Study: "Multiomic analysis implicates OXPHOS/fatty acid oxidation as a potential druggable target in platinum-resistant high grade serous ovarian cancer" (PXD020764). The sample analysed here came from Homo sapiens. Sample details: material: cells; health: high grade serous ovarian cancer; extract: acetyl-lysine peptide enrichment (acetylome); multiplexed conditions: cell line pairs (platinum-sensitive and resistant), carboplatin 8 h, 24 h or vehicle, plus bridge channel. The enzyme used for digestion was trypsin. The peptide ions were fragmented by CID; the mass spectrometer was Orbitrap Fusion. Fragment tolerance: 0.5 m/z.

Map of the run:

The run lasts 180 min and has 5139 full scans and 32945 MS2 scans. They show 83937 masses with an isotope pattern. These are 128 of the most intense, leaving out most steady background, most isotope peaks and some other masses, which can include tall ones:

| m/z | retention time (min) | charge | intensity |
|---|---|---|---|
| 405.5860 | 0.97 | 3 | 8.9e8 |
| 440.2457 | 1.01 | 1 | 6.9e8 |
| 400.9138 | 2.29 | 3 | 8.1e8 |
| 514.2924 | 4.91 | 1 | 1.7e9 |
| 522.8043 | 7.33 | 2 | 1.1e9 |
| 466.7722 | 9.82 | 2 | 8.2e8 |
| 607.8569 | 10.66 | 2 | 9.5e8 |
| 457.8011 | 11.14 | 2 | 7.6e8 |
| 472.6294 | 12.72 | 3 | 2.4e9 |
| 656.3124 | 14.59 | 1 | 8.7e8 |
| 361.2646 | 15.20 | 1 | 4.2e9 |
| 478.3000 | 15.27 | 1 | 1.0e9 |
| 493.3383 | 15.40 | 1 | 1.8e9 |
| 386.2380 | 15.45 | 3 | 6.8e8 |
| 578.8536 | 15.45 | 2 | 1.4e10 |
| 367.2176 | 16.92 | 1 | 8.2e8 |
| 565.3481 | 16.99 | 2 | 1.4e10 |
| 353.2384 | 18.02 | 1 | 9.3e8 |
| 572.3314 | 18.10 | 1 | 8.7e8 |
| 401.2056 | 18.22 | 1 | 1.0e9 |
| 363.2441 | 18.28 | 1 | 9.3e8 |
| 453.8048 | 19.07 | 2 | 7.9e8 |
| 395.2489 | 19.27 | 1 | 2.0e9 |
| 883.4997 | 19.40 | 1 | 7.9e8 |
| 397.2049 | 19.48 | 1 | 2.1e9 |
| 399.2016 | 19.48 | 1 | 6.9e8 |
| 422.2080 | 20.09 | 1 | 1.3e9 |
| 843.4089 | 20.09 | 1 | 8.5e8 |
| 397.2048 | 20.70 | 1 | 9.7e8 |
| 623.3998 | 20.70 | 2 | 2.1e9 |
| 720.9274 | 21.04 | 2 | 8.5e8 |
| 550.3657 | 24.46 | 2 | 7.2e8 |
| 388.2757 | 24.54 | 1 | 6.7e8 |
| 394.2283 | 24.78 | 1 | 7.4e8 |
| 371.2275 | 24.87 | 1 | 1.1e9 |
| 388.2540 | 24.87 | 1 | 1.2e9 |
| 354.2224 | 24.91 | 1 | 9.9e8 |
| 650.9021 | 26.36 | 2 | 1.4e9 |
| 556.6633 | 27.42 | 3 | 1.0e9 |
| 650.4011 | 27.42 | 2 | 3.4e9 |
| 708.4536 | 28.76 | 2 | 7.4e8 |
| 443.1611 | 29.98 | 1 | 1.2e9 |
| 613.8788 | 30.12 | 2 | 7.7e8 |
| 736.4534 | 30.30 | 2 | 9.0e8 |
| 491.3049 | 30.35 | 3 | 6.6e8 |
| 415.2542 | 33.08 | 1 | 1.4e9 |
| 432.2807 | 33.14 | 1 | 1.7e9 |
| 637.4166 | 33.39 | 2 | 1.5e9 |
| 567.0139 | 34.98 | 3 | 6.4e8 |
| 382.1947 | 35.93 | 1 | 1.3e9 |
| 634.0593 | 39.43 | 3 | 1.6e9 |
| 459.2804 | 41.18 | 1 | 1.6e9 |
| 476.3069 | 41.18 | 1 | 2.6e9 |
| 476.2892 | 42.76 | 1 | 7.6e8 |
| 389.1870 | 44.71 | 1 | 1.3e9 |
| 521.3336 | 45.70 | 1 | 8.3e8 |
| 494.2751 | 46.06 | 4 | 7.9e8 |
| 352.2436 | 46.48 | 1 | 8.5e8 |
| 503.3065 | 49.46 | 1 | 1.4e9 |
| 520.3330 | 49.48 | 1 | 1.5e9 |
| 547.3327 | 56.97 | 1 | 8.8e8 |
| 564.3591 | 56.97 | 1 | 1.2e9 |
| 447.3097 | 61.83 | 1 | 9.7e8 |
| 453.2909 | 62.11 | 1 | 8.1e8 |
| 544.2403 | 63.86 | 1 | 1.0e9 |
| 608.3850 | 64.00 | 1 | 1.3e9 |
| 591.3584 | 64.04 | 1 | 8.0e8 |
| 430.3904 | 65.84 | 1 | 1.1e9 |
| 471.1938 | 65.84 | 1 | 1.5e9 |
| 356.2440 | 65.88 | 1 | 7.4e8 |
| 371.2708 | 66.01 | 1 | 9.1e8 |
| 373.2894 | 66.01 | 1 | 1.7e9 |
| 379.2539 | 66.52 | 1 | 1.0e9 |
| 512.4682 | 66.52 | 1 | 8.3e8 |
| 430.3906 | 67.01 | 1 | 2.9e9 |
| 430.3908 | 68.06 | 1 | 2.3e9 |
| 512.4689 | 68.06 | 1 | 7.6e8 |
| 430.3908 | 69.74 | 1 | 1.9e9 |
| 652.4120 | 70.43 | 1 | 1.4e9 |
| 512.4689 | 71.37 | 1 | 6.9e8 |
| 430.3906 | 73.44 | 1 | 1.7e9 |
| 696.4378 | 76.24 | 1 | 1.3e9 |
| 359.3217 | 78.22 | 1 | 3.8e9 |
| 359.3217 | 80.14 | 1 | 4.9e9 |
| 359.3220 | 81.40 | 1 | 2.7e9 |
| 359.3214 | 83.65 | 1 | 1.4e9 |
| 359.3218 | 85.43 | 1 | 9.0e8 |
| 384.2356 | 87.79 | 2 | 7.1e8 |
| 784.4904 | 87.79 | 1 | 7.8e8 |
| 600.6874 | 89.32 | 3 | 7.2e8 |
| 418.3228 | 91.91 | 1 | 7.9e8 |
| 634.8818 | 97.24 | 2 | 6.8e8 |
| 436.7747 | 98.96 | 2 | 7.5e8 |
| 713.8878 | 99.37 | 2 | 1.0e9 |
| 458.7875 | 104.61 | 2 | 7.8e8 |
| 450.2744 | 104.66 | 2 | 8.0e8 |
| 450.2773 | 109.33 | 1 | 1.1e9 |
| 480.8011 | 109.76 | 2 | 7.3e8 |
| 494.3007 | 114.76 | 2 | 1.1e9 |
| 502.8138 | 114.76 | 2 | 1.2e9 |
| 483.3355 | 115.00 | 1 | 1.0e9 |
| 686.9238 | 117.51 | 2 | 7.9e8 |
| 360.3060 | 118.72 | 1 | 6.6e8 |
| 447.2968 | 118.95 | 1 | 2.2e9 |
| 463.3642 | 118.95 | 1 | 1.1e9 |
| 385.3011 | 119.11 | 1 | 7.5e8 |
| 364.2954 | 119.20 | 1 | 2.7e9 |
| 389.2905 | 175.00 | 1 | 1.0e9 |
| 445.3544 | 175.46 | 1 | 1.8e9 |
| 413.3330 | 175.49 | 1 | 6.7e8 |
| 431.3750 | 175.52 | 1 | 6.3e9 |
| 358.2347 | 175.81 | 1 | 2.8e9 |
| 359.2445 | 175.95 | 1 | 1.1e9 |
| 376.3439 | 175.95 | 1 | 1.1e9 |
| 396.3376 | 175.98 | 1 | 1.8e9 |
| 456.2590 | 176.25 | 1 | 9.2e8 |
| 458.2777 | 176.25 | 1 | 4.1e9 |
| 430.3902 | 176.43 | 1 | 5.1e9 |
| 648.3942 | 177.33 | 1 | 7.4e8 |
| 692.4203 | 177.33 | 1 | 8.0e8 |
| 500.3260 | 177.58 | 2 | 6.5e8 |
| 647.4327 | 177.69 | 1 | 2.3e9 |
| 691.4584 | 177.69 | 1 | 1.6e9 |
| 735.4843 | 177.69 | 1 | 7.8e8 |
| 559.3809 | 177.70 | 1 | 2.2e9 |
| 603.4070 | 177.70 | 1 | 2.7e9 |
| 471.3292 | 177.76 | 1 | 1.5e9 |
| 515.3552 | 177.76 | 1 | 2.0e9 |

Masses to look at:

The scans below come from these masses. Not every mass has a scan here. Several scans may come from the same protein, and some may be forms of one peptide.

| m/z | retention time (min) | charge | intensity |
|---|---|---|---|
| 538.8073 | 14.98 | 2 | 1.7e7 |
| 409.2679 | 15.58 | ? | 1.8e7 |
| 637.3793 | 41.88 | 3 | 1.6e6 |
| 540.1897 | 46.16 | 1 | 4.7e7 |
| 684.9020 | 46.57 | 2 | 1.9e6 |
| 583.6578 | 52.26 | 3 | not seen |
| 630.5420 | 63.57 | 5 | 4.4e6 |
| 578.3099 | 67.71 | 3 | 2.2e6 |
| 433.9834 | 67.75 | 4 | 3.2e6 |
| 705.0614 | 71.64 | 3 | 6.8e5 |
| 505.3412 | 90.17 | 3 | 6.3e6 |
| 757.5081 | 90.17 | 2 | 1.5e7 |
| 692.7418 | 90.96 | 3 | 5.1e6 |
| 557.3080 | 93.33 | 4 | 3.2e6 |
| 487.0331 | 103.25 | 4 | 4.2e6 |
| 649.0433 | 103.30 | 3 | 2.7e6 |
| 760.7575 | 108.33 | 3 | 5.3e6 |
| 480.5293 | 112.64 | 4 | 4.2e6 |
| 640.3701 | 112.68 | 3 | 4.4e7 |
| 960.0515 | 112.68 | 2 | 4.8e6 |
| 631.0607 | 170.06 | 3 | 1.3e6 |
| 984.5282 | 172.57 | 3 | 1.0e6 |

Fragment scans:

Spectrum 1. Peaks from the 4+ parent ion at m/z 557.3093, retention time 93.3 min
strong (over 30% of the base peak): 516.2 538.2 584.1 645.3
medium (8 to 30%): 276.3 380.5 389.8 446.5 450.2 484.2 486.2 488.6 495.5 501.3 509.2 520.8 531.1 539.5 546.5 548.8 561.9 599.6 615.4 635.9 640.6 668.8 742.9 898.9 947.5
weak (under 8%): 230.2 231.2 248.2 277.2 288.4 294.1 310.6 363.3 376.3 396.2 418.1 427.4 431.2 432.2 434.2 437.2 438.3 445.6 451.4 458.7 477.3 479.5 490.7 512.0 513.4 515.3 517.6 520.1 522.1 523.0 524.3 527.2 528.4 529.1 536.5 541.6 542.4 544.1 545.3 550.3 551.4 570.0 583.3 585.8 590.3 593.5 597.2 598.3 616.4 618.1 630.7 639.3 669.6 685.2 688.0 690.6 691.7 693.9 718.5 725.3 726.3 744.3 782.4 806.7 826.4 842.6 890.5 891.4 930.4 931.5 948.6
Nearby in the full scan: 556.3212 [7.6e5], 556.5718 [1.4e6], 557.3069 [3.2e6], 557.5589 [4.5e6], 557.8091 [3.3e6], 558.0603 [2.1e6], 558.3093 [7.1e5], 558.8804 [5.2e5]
Interpreted peaks:
294.1,y2 +QF
431.2,y3 +H
615.4,y5 +AL
890.5,y7 +FQ
947.5,y8 +G
531.1,y9++ +I
584.1,b8++
389.8,b8+++
640.6,b9++ +I
668.8,b10++ +G
742.9,b11++ +F
495.5,b11+++
538.2,b12+++ +Q
561.9,b13+++ +A
898.9,b14++ +L
645.3,b15+++ +H
276.3,y2-H2O
599.6,y10++ or b14+++
616.4,y5 M+1
891.4,y7 M+1
948.6,y8 M+1
Top hit: (tmt)-FSRPAQLHIGFQALHQF (99%)
From: Ubiquitin-like modifier-activating enzyme 1 (UBA1, P22314)

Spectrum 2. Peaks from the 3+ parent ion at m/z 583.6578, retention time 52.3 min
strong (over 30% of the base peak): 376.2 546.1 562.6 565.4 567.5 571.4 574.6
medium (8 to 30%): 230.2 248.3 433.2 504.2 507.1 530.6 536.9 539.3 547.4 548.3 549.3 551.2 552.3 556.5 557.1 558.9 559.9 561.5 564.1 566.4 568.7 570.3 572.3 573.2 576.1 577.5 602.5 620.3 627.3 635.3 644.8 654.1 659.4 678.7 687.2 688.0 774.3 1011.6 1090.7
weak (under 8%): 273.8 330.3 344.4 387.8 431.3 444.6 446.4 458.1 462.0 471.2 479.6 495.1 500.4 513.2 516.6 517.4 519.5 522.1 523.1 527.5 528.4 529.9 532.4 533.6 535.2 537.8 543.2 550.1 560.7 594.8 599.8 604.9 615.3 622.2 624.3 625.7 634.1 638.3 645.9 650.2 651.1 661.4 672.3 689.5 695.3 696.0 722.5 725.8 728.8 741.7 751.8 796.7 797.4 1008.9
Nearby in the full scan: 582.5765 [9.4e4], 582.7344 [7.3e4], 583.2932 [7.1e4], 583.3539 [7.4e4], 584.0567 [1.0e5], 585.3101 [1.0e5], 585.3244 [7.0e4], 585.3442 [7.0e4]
Interpreted peaks:
376.2,y1 +K(tmt)
659.4,y3 +IK(ac)
627.3,b4
602.5,b9++
687.2,b10++ +K(ac)
536.9,b8-H2O++
546.1,b8++ or y2
774.3,b5 or y4
Top hit: (tmt)-NGPEFSNDIK(ac)K(tmt) (99%)
From: Transducin-like enhancer protein 1 (TLE1, Q04724)

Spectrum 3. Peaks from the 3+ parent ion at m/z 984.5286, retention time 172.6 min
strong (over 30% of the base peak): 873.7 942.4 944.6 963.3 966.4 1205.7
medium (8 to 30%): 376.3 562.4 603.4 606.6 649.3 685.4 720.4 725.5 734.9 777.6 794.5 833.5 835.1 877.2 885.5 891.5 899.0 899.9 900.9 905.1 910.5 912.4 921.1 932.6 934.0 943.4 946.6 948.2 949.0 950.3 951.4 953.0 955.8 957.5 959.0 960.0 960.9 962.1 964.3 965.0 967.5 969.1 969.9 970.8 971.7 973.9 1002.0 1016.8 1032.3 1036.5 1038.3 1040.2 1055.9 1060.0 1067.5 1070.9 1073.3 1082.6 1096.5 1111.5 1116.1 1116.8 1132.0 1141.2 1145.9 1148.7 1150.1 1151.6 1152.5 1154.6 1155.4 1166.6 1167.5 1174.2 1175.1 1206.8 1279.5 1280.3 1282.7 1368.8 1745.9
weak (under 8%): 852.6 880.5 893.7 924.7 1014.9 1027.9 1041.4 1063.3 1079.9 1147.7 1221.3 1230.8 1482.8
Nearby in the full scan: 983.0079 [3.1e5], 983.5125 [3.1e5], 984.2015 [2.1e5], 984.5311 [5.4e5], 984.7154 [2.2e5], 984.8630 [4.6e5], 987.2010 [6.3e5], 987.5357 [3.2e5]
Interpreted peaks:
376.3,y1 +K(tmt)
562.4,y2 +W
649.3,y3 +S
720.4,y4 +A
833.5,y5 +I
1205.7,y8 +PFQ
603.4,y8++
1368.8,y9 +Y
1482.8,y10 +N
835.1,y11++ +W
899.0,y13++ +GA
955.8,y14++ +I
725.5,b5
885.5,b6 +C(cam)
1154.6,b9 +VGI
1282.7,b11 +GA
734.9,b12++ +W
1745.9,b14 +NY
873.7,b14++
1116.1,b18++
1151.6,b19++ +A
944.6,y6-NH3
966.4,b7-H2O
967.5,b7-H2O M+1
1206.8,y8 M+1
Top hit: (tmt)-EPLGVC(cam)VGIGAWNYPFQIASWK(tmt) at M+1 (99%)
From: 4-trimethylaminobutyraldehyde dehydrogenase (ALDH9A1, P49189)

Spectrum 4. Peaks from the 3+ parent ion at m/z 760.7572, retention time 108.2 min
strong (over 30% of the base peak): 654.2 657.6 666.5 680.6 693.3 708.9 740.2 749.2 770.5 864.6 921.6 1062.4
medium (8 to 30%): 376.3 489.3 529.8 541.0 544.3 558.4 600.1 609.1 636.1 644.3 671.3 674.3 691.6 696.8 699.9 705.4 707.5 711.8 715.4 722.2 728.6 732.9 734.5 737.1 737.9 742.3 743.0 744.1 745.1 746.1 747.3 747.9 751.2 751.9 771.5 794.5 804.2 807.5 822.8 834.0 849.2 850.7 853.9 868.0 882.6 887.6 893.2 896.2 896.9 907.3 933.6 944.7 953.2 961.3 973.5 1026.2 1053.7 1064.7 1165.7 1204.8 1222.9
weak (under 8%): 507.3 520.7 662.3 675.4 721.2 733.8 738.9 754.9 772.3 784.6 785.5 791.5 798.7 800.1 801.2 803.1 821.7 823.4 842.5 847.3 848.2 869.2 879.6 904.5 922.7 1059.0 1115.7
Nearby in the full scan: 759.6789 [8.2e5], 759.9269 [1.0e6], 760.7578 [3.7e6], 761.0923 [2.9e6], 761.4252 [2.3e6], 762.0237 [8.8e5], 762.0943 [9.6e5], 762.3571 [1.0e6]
Interpreted peaks:
376.3,y1 +K(tmt)
489.3,y2 +L
693.3,y4 +GF
807.5,y5 +N
864.6,y6 +G
921.6,y7 +G
529.8,y8++ +H
1115.7,y9 +G
558.4,y9++
609.1,y10++ +T
674.3,y11++ +M
544.3,b3 +(tmt)-SNI
657.6,b4 +L
770.5,b5 +I
933.6,b6 +Y
1064.7,b7 +M
1165.7,b8 +T
680.6,b10++ +GH
708.9,b11++ +G
794.5,b13++ +GN
953.2,b16++ +GFL
904.5,y7-NH3
754.9,precursor-H2O+++
771.5,b5 M+1
922.7,y7 M+1
Top hit: (tmt)-SNILIYMTGHGGNGFLK(tmt) (99%)
From: GPI-anchor transamidase (PIGK, Q92643)

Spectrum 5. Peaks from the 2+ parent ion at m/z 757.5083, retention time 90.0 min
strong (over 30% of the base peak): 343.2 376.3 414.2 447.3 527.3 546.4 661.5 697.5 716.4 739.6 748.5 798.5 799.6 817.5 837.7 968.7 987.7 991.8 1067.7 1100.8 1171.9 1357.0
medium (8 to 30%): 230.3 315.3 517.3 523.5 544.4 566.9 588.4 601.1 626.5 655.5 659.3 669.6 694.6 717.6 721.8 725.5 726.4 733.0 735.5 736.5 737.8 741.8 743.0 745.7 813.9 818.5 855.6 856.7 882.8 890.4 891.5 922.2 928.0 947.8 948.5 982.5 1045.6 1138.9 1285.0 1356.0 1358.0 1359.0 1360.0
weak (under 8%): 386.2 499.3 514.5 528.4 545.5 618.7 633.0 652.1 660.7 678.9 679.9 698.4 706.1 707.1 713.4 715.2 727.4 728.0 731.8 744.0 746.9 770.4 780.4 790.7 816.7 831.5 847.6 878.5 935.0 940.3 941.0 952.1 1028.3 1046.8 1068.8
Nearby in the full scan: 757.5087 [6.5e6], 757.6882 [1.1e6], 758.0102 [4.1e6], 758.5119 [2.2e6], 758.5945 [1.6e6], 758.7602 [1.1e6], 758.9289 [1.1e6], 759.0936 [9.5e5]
Interpreted peaks:
376.3,y1 +K(tmt)
447.3,y2 +A
546.4,y3 +V
716.4,y5 +GI
817.5,y6 +T
987.7,y7 +K(ac)
1100.8,y8 +L
1171.9,y9 +A
343.2,b1 +(tmt)-L
414.2,b2 +A
527.3,b3 +L
697.5,b4 +K(ac)
798.5,b5 +T
855.6,b6 +G
968.7,b7 +I
1067.7,b8 +V
1138.9,b9 +A
315.3,a1
386.2,a2
748.5,precursor-H2O++
698.4,b4 M+1
717.6,y5 M+1
818.5,y6 M+1
856.7,b6 M+1
1068.8,b8 M+1
Top hit: (tmt)-LALK(ac)TGIVAK(tmt) (99%)
From: Telomerase RNA component interacting RNase (TRIR, Q9BQ61)

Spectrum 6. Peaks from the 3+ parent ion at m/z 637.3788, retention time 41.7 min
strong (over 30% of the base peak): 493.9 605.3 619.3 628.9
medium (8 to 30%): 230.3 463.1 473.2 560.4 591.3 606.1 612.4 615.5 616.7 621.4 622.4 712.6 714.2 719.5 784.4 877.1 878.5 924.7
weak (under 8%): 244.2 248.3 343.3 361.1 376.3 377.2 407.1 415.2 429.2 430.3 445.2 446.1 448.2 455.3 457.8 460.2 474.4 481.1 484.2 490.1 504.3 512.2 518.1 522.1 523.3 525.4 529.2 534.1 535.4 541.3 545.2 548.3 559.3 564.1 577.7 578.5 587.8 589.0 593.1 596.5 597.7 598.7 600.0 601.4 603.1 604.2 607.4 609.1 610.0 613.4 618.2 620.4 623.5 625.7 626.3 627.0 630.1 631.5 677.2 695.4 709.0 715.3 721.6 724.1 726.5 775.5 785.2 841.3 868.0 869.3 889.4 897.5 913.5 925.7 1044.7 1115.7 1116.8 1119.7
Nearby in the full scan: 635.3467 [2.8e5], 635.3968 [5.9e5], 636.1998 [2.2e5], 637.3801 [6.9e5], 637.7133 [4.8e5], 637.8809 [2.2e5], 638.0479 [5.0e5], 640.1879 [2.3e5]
Interpreted peaks:
376.3,y1 +K(tmt)
473.2,y2 +P
924.7,y6
463.1,y6++
712.6,y10++
784.4,y12++ +SG
343.3,b1 +(tmt)-L
430.3,b2 +S
601.4,b4 +GN
493.9,b7++ +NRD
719.5,b11++
474.4,y2 M+1
925.7,y6 M+1
Top hit: (tmt)-LSGNNRDPALK(ac)PK(tmt) (99%)
From: RNA demethylase ALKBH5 (ALKBH5, Q6P6C2)

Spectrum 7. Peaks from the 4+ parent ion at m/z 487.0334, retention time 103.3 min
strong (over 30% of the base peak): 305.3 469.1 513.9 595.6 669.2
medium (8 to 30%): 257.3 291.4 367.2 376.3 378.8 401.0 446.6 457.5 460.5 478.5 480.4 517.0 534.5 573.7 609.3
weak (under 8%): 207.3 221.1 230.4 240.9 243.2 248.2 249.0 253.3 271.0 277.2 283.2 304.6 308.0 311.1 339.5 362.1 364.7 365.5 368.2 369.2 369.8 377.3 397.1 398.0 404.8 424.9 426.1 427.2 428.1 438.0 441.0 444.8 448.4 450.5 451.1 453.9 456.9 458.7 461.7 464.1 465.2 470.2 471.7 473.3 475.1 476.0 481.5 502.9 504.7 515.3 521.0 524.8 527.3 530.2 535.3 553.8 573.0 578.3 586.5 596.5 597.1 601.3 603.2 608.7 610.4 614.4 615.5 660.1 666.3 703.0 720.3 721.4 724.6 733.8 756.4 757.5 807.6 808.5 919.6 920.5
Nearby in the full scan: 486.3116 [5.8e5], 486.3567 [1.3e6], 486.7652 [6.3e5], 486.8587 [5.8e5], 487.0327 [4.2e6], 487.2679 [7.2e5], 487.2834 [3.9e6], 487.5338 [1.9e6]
Interpreted peaks:
376.3,y1 +K(tmt)
257.3,y2++ +H
614.4,y3 +T
401.0,y4++ +W
457.5,y5++ +L
513.9,y6++ +L
595.6,y7++ +Y
669.2,y8++ +F
446.6,y8+++
367.2,b1 +(tmt)-H
480.4,b2 +L
609.3,b3 +E
756.4,b4 +F
378.8,b4++
460.5,b5++ +Y
517.0,b6++ +L
573.7,b7++ +L
305.3,b3++ or y5+++
368.2,b1 M+1
377.3,y1 M+1
481.5,b2 M+1
610.4,b3 M+1
615.5,y3 M+1
757.5,b4 M+1
Top hit: (tmt)-HLEFYLLWTHK(tmt) (99%)
From: Periodic tryptophan protein 2 homolog (PWP2, Q15269)

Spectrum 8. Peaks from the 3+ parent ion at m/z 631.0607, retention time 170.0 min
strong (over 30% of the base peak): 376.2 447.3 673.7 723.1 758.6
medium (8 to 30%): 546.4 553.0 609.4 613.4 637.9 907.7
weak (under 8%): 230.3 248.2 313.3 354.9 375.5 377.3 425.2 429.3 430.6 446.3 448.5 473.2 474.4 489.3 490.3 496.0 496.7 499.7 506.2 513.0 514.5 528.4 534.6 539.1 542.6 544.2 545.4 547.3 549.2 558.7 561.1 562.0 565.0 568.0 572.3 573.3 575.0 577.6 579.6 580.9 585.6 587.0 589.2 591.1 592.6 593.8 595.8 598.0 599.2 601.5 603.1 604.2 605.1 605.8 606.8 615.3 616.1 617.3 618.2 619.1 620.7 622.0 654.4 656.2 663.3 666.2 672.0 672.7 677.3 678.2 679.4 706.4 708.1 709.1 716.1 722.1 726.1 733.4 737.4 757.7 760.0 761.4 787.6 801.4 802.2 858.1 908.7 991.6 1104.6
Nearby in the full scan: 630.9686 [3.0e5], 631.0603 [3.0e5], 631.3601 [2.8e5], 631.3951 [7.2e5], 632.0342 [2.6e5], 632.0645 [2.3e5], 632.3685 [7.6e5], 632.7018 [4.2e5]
Interpreted peaks:
376.2,y1 +K(tmt)
447.3,y2 +A
546.4,y3 +V
617.3,y4 +A
991.6,b7
1104.6,b8 +I
553.0,b8++
609.4,b9++ +I
637.9,b10++ +G
673.7,b11++ +A
723.1,b12++ +V
758.6,b13++ +A
429.3,y2-H2O
613.4,b4-NH3
377.3,y1 M+1
448.5,y2 M+1
547.3,y3 M+1
618.2,y4 M+1
Top hit: (tmt)-LSSLDVFIIGAVAK(tmt) (99%)
From: Peroxisomal membrane protein PMP34 (SLC25A17, O43808)

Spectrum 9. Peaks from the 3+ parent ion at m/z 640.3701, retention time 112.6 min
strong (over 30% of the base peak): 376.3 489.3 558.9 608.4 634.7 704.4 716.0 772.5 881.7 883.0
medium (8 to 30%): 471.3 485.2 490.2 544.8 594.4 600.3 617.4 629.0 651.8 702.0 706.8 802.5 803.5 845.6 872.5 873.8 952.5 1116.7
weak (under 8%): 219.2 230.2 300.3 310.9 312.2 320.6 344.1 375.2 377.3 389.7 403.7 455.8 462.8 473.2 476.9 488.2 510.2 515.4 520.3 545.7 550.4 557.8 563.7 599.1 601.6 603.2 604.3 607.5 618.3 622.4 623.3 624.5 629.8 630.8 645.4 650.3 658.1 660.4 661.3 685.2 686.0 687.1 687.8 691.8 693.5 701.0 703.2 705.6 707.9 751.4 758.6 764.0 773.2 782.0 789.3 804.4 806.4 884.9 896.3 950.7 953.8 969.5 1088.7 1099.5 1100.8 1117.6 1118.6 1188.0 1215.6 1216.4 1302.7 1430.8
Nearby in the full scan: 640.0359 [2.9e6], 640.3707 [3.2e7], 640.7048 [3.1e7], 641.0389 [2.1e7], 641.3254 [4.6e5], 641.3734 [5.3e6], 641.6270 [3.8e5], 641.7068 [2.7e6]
Interpreted peaks:
376.3,y1 +K(tmt)
489.3,y2 +L
617.4,y3 +Q
704.4,y4 +S
803.5,y5 +V
950.7,y6 +F
650.3,y8++ +WY
473.2,b2 +(tmt)-SR
806.4,b4 +FW
969.5,b5 +Y
485.2,b5++
1116.7,b6 +F
558.9,b6++
1215.6,b7 +V
608.4,b7++
1302.7,b8 +S
651.8,b8++
1430.8,b9 +Q
716.0,b9++
772.5,b10++ +L
471.3,y2-H2O
706.8,b9-H2O++
600.3,b7-NH3++ or y3-NH3
634.7,precursor-H2O+++
377.3,y1 M+1
490.2,y2 M+1
618.3,y3 M+1
705.6,y4 M+1
804.4,y5 M+1
1117.6,b6 M+1
Top hit: (tmt)-SRFWYFVSQLK(tmt) (99%)
From: Large ribosomal subunit protein eL20 (RPL18A, Q02543)

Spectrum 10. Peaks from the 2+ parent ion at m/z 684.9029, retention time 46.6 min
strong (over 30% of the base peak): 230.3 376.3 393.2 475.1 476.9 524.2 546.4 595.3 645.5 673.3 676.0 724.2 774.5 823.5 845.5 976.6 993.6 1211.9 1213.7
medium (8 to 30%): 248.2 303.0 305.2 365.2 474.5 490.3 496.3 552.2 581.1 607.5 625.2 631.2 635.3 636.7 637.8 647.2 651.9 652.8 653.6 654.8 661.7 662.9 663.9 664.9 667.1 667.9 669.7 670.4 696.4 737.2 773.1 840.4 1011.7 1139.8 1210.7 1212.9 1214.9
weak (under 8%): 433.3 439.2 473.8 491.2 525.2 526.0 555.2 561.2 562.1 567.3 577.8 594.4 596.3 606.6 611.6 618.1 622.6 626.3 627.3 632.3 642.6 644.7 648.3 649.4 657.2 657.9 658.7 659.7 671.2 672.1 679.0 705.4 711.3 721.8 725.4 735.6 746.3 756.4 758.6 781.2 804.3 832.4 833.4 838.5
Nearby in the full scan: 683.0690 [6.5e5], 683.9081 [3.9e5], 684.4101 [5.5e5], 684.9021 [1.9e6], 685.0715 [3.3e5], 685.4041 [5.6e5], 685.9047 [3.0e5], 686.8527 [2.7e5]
Interpreted peaks:
376.3,y1 +K(tmt)
546.4,y2 +K(ac)
645.5,y3 +V
774.5,y4 +E
845.5,y5 +A
976.6,y6 +M
393.2,b1 +(tmt)-Y
524.2,b2 +M
595.3,b3 +A
724.2,b4 +E
823.5,b5 +V
993.6,b6 +K(ac)
365.2,a1
496.3,a2
567.3,a3
696.4,a4
676.0,precursor-H2O++
525.2,b2 M+1
596.3,b3 M+1
725.4,b4 M+1
Top hit: (tmt)-YMAEVK(ac)K(tmt) (99%)
From: Telomerase RNA component interacting RNase (TRIR, Q9BQ61)

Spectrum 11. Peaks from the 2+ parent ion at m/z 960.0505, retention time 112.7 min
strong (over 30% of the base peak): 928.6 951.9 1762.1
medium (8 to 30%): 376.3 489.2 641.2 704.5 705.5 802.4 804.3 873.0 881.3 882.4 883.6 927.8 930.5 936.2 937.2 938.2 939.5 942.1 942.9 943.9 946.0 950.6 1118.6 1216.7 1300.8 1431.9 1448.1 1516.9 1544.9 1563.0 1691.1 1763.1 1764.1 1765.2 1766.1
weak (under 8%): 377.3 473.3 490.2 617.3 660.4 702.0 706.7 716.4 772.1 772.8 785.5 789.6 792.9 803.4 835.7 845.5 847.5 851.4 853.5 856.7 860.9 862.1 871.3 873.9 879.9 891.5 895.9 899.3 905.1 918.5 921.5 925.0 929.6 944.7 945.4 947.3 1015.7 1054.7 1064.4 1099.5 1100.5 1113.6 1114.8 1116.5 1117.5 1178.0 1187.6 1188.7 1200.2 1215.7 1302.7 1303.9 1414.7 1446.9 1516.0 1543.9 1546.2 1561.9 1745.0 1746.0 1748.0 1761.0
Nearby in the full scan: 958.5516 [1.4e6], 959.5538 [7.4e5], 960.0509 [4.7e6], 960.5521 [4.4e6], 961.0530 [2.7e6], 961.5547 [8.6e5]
The same neutral mass as scan 9, at another charge and at about the same time. The peaks in common include scan 9's b6, b7, b8, y1, y2, y3, y4 and y6.
Interpreted peaks:
376.3,y1 +K(tmt)
489.2,y2 +L
617.3,y3 +Q
704.5,y4 +S
950.6,y6 +FV
1113.6,y7 +Y
1446.9,y9 +FW
802.4,y10++ +R
473.3,b2 +(tmt)-SR
1116.5,b6
1215.7,b7 +V
1302.7,b8 +S
1543.9,b10 +QL
785.5,y5-H2O
789.6,b4-NH3
1099.5,b6-NH3
951.9,precursor-NH3++
377.3,y1 M+1
705.5,y4 M+1
1303.9,b8 M+1
Top hit: (tmt)-SRFWYFVSQLK(tmt) (99%)
From: Large ribosomal subunit protein eL20 (RPL18A, Q02543)

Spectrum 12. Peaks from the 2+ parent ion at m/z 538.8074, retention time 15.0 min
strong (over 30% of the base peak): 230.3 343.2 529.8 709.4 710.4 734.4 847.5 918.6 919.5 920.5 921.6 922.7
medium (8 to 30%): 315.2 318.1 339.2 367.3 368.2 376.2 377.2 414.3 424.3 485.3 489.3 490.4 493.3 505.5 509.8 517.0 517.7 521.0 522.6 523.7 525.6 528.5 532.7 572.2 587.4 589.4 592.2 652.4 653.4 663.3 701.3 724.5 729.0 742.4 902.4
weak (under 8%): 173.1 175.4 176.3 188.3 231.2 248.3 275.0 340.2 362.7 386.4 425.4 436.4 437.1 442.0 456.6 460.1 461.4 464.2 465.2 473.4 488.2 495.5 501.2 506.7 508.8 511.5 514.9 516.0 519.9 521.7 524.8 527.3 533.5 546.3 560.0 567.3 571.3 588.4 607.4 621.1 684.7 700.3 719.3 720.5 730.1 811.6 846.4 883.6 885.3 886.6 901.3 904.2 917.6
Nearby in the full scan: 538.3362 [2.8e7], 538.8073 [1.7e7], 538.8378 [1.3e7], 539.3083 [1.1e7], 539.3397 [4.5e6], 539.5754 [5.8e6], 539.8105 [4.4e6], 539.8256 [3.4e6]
Interpreted peaks:
592.2,y4
663.3,y5 +A
734.4,y6 +A
343.2,b1 +(tmt)-I
414.3,b2 +A
485.3,b3 +A
572.2,b4 +S
742.4,b5 +K(ac)
902.4,b6 +C(cam)
318.1,y2-NH3
488.2,y3-NH3
724.5,b5-H2O
315.2,a1
529.8,precursor-H2O++
Top hit: (tmt)-IAASK(ac)C(cam)R (98%)
From: Large ribosomal subunit protein eL20 (RPL18A, Q02543) (or a close relative)

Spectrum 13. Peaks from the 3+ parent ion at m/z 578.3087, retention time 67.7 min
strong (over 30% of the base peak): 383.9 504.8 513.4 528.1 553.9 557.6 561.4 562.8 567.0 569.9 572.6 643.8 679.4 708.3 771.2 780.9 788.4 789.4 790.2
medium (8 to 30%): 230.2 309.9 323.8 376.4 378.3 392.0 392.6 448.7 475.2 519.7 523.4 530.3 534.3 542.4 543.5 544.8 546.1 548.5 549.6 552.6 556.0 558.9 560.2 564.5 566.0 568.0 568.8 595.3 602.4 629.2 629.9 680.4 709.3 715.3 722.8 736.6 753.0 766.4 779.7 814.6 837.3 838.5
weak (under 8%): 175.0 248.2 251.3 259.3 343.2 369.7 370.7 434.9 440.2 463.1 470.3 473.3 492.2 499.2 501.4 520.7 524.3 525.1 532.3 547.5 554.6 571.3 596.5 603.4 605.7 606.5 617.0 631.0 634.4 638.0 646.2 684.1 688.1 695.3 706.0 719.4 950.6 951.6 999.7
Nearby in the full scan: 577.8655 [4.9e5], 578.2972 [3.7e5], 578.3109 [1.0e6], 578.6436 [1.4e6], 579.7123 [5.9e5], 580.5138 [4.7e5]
Interpreted peaks:
175.0,y1 +R
595.3,y4 +FWS
708.3,y5 +L
837.3,y6 +E
950.6,y7 +L
544.8,y8++ +H
646.2,b3 +(tmt)-MRE
323.8,b3++
448.7,b5++ +HL
513.4,b6++ +E
569.9,b7++ +L
643.8,b8++ +F
736.6,b9++ +W
499.2,b2-H2O
629.2,b3-NH3
766.4,b4-NH3
572.6,precursor-H2O+++
596.5,y4 M+1
709.3,y5 M+1
838.5,y6 M+1
Top hit: (tmt)-MREHLELFWSR (99%)
From: Clathrin heavy chain 1 (CLTC, Q00610)

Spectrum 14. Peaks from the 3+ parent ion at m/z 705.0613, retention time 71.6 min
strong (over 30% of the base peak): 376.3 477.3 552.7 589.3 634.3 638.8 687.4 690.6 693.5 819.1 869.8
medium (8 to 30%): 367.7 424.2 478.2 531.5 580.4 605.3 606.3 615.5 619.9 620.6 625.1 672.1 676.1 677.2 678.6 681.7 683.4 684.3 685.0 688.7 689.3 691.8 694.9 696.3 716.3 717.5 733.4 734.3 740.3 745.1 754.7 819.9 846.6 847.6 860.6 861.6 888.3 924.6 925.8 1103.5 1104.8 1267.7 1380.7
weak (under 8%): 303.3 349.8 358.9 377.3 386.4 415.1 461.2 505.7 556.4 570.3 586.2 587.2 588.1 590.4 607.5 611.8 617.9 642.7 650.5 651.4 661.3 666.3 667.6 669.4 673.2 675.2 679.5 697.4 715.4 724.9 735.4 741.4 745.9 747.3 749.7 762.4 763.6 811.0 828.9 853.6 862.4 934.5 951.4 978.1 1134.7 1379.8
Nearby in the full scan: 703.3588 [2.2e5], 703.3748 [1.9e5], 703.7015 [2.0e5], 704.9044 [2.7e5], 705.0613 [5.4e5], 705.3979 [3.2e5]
Interpreted peaks:
376.3,y1 +K(tmt)
552.7,y8++
747.3,y11++ +ILY
869.8,b13++
860.6,b13-H2O++
634.3,y9++ or b8++
690.6,y10++ or b9++
716.3,b4-NH3 or y5-NH3
733.4,y5 or b4
846.6,y6 or b5
1267.7,y9 or b8
1380.7,y10 or b9
377.3,y1 M+1
Top hit: (tmt)-ENFILYEEIGRGSK(tmt) (99%)
From: Serine/threonine-protein kinase ULK4 (ULK4, Q96C45)

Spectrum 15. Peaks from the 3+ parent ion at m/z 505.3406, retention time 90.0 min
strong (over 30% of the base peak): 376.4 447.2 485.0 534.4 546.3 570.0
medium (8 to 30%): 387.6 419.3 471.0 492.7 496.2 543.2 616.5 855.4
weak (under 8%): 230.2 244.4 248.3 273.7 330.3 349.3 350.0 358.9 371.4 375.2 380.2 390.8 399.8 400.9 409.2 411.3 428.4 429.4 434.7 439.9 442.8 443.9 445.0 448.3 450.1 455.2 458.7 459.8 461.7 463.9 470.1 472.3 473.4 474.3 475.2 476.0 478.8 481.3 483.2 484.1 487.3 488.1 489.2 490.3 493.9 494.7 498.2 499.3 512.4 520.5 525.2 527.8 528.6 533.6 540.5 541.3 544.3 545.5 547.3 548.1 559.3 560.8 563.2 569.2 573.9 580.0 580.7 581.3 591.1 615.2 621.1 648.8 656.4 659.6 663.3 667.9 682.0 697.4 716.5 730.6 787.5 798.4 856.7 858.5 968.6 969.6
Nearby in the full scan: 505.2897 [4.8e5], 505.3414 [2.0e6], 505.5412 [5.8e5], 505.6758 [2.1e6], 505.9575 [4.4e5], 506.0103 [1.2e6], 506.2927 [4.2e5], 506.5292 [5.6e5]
The same neutral mass as scan 5, in a different charge state and at about the same time. Shared peaks include scan 5's b4, b5, b6, b7, y1, y2, y3 and y5.
Interpreted peaks:
376.4,y1 +K(tmt)
447.2,y2 +A
546.3,y3 +V
716.5,y5 +GI
409.2,y6++ +T
697.4,b4
798.4,b5 +T
399.8,b5++
855.4,b6 +G
968.6,b7 +I
485.0,b7++
534.4,b8++ +V
570.0,b9++ +A
419.3,b6-H2O++
448.3,y2 M+1
547.3,y3 M+1
969.6,b7 M+1
Top hit: (tmt)-LALK(ac)TGIVAK(tmt) (99%)
From: Telomerase RNA component interacting RNase (TRIR, Q9BQ61)

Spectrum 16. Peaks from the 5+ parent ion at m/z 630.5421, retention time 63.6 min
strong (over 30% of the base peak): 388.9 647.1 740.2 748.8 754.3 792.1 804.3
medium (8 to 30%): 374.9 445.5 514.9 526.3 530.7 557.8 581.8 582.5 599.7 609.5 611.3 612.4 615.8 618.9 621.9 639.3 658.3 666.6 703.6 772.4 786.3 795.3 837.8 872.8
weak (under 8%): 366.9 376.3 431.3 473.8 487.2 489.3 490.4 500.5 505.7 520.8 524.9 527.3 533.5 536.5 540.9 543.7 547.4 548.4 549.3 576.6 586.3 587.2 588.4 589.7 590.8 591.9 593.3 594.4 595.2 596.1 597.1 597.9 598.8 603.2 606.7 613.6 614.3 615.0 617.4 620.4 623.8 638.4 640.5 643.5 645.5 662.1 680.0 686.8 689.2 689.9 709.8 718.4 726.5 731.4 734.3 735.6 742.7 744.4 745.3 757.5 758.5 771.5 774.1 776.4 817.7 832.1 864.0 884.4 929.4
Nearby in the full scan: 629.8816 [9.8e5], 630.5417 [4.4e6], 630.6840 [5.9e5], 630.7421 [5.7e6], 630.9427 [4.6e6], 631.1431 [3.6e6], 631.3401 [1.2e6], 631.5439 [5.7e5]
Interpreted peaks:
666.6,y11++
740.2,y12++ +F
804.3,y13++ +Q
872.8,y14++ +H
754.3,y19+++
792.1,y20+++ +I
526.3,b3 +(tmt)-PAQ
639.3,b4 +L
776.4,b5 +H
388.9,b5++
445.5,b6++ +I
647.1,b10++
703.6,b11++ +L
557.8,b13+++ +HQ
611.3,b9++ or a4
772.4,b12++ or b18+++
527.3,b3 M+1
640.5,b4 M+1
Top hit: (tmt)-PAQLHIGFQALHQFC(cam)AQHGRPPRPR (99%)
From: Ubiquitin-like modifier-activating enzyme 1 (UBA1, P22314)

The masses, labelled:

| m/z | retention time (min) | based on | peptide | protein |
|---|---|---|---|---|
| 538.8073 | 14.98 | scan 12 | (tmt)-IAASK(ac)C(cam)R | RPL18A (or a close relative) |
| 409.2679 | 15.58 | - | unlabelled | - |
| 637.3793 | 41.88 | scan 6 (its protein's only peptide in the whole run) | (tmt)-LSGNNRDPALK(ac)PK(tmt) | ALKBH5 (rests on one peptide) |
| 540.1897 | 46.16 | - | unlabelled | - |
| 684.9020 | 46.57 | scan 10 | (tmt)-YMAEVK(ac)K(tmt) | TRIR |
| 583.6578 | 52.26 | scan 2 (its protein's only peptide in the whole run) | (tmt)-NGPEFSNDIK(ac)K(tmt) | TLE1 (rests on one peptide) |
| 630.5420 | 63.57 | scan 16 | (tmt)-PAQLHIGFQALHQFC(cam)AQHGRPPRPR | UBA1 |
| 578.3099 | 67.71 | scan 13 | (tmt)-MREHLELFWSR | CLTC |
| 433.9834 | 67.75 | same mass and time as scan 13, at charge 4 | (tmt)-MREHLELFWSR | CLTC |
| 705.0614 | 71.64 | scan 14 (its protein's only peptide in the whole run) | (tmt)-ENFILYEEIGRGSK(tmt) | ULK4 (rests on one peptide) |
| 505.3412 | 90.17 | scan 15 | (tmt)-LALK(ac)TGIVAK(tmt) | TRIR |
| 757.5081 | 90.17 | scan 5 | (tmt)-LALK(ac)TGIVAK(tmt) | TRIR |
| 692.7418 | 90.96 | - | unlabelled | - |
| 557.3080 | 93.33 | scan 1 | (tmt)-FSRPAQLHIGFQALHQF | UBA1 |
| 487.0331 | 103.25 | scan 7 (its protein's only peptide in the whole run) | (tmt)-HLEFYLLWTHK(tmt) | PWP2 (rests on one peptide) |
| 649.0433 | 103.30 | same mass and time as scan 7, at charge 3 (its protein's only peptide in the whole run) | (tmt)-HLEFYLLWTHK(tmt) | PWP2 (rests on one peptide) |
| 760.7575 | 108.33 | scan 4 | (tmt)-SNILIYMTGHGGNGFLK(tmt) | PIGK |
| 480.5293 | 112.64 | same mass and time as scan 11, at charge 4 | (tmt)-SRFWYFVSQLK(tmt) | RPL18A |
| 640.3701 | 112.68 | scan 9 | (tmt)-SRFWYFVSQLK(tmt) | RPL18A |
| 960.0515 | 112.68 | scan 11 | (tmt)-SRFWYFVSQLK(tmt) | RPL18A |
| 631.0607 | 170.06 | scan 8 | (tmt)-LSSLDVFIIGAVAK(tmt) | SLC25A17 |
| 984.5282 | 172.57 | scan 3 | (tmt)-EPLGVC(cam)VGIGAWNYPFQIASWK(tmt) at M+1 | ALDH9A1 |

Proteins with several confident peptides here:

- Scans 1 and 16: 2 peptides of Ubiquitin-like modifier-activating enzyme 1 (UBA1, P22314). These scans cover residues 323-350 of its 1058 residues.
- Scans 5, 10 and 15: 2 peptides of Telomerase RNA component interacting RNase (TRIR, Q9BQ61). These scans cover residues 125-134 and 153-159 of its 176 residues.
- Scans 9, 11 and 12: 2 peptides of Large ribosomal subunit protein eL20 (RPL18A, Q02543). These scans cover residues 42-52 and 132-138 of its 176 residues. 1 of the peptides could also come from a close relative.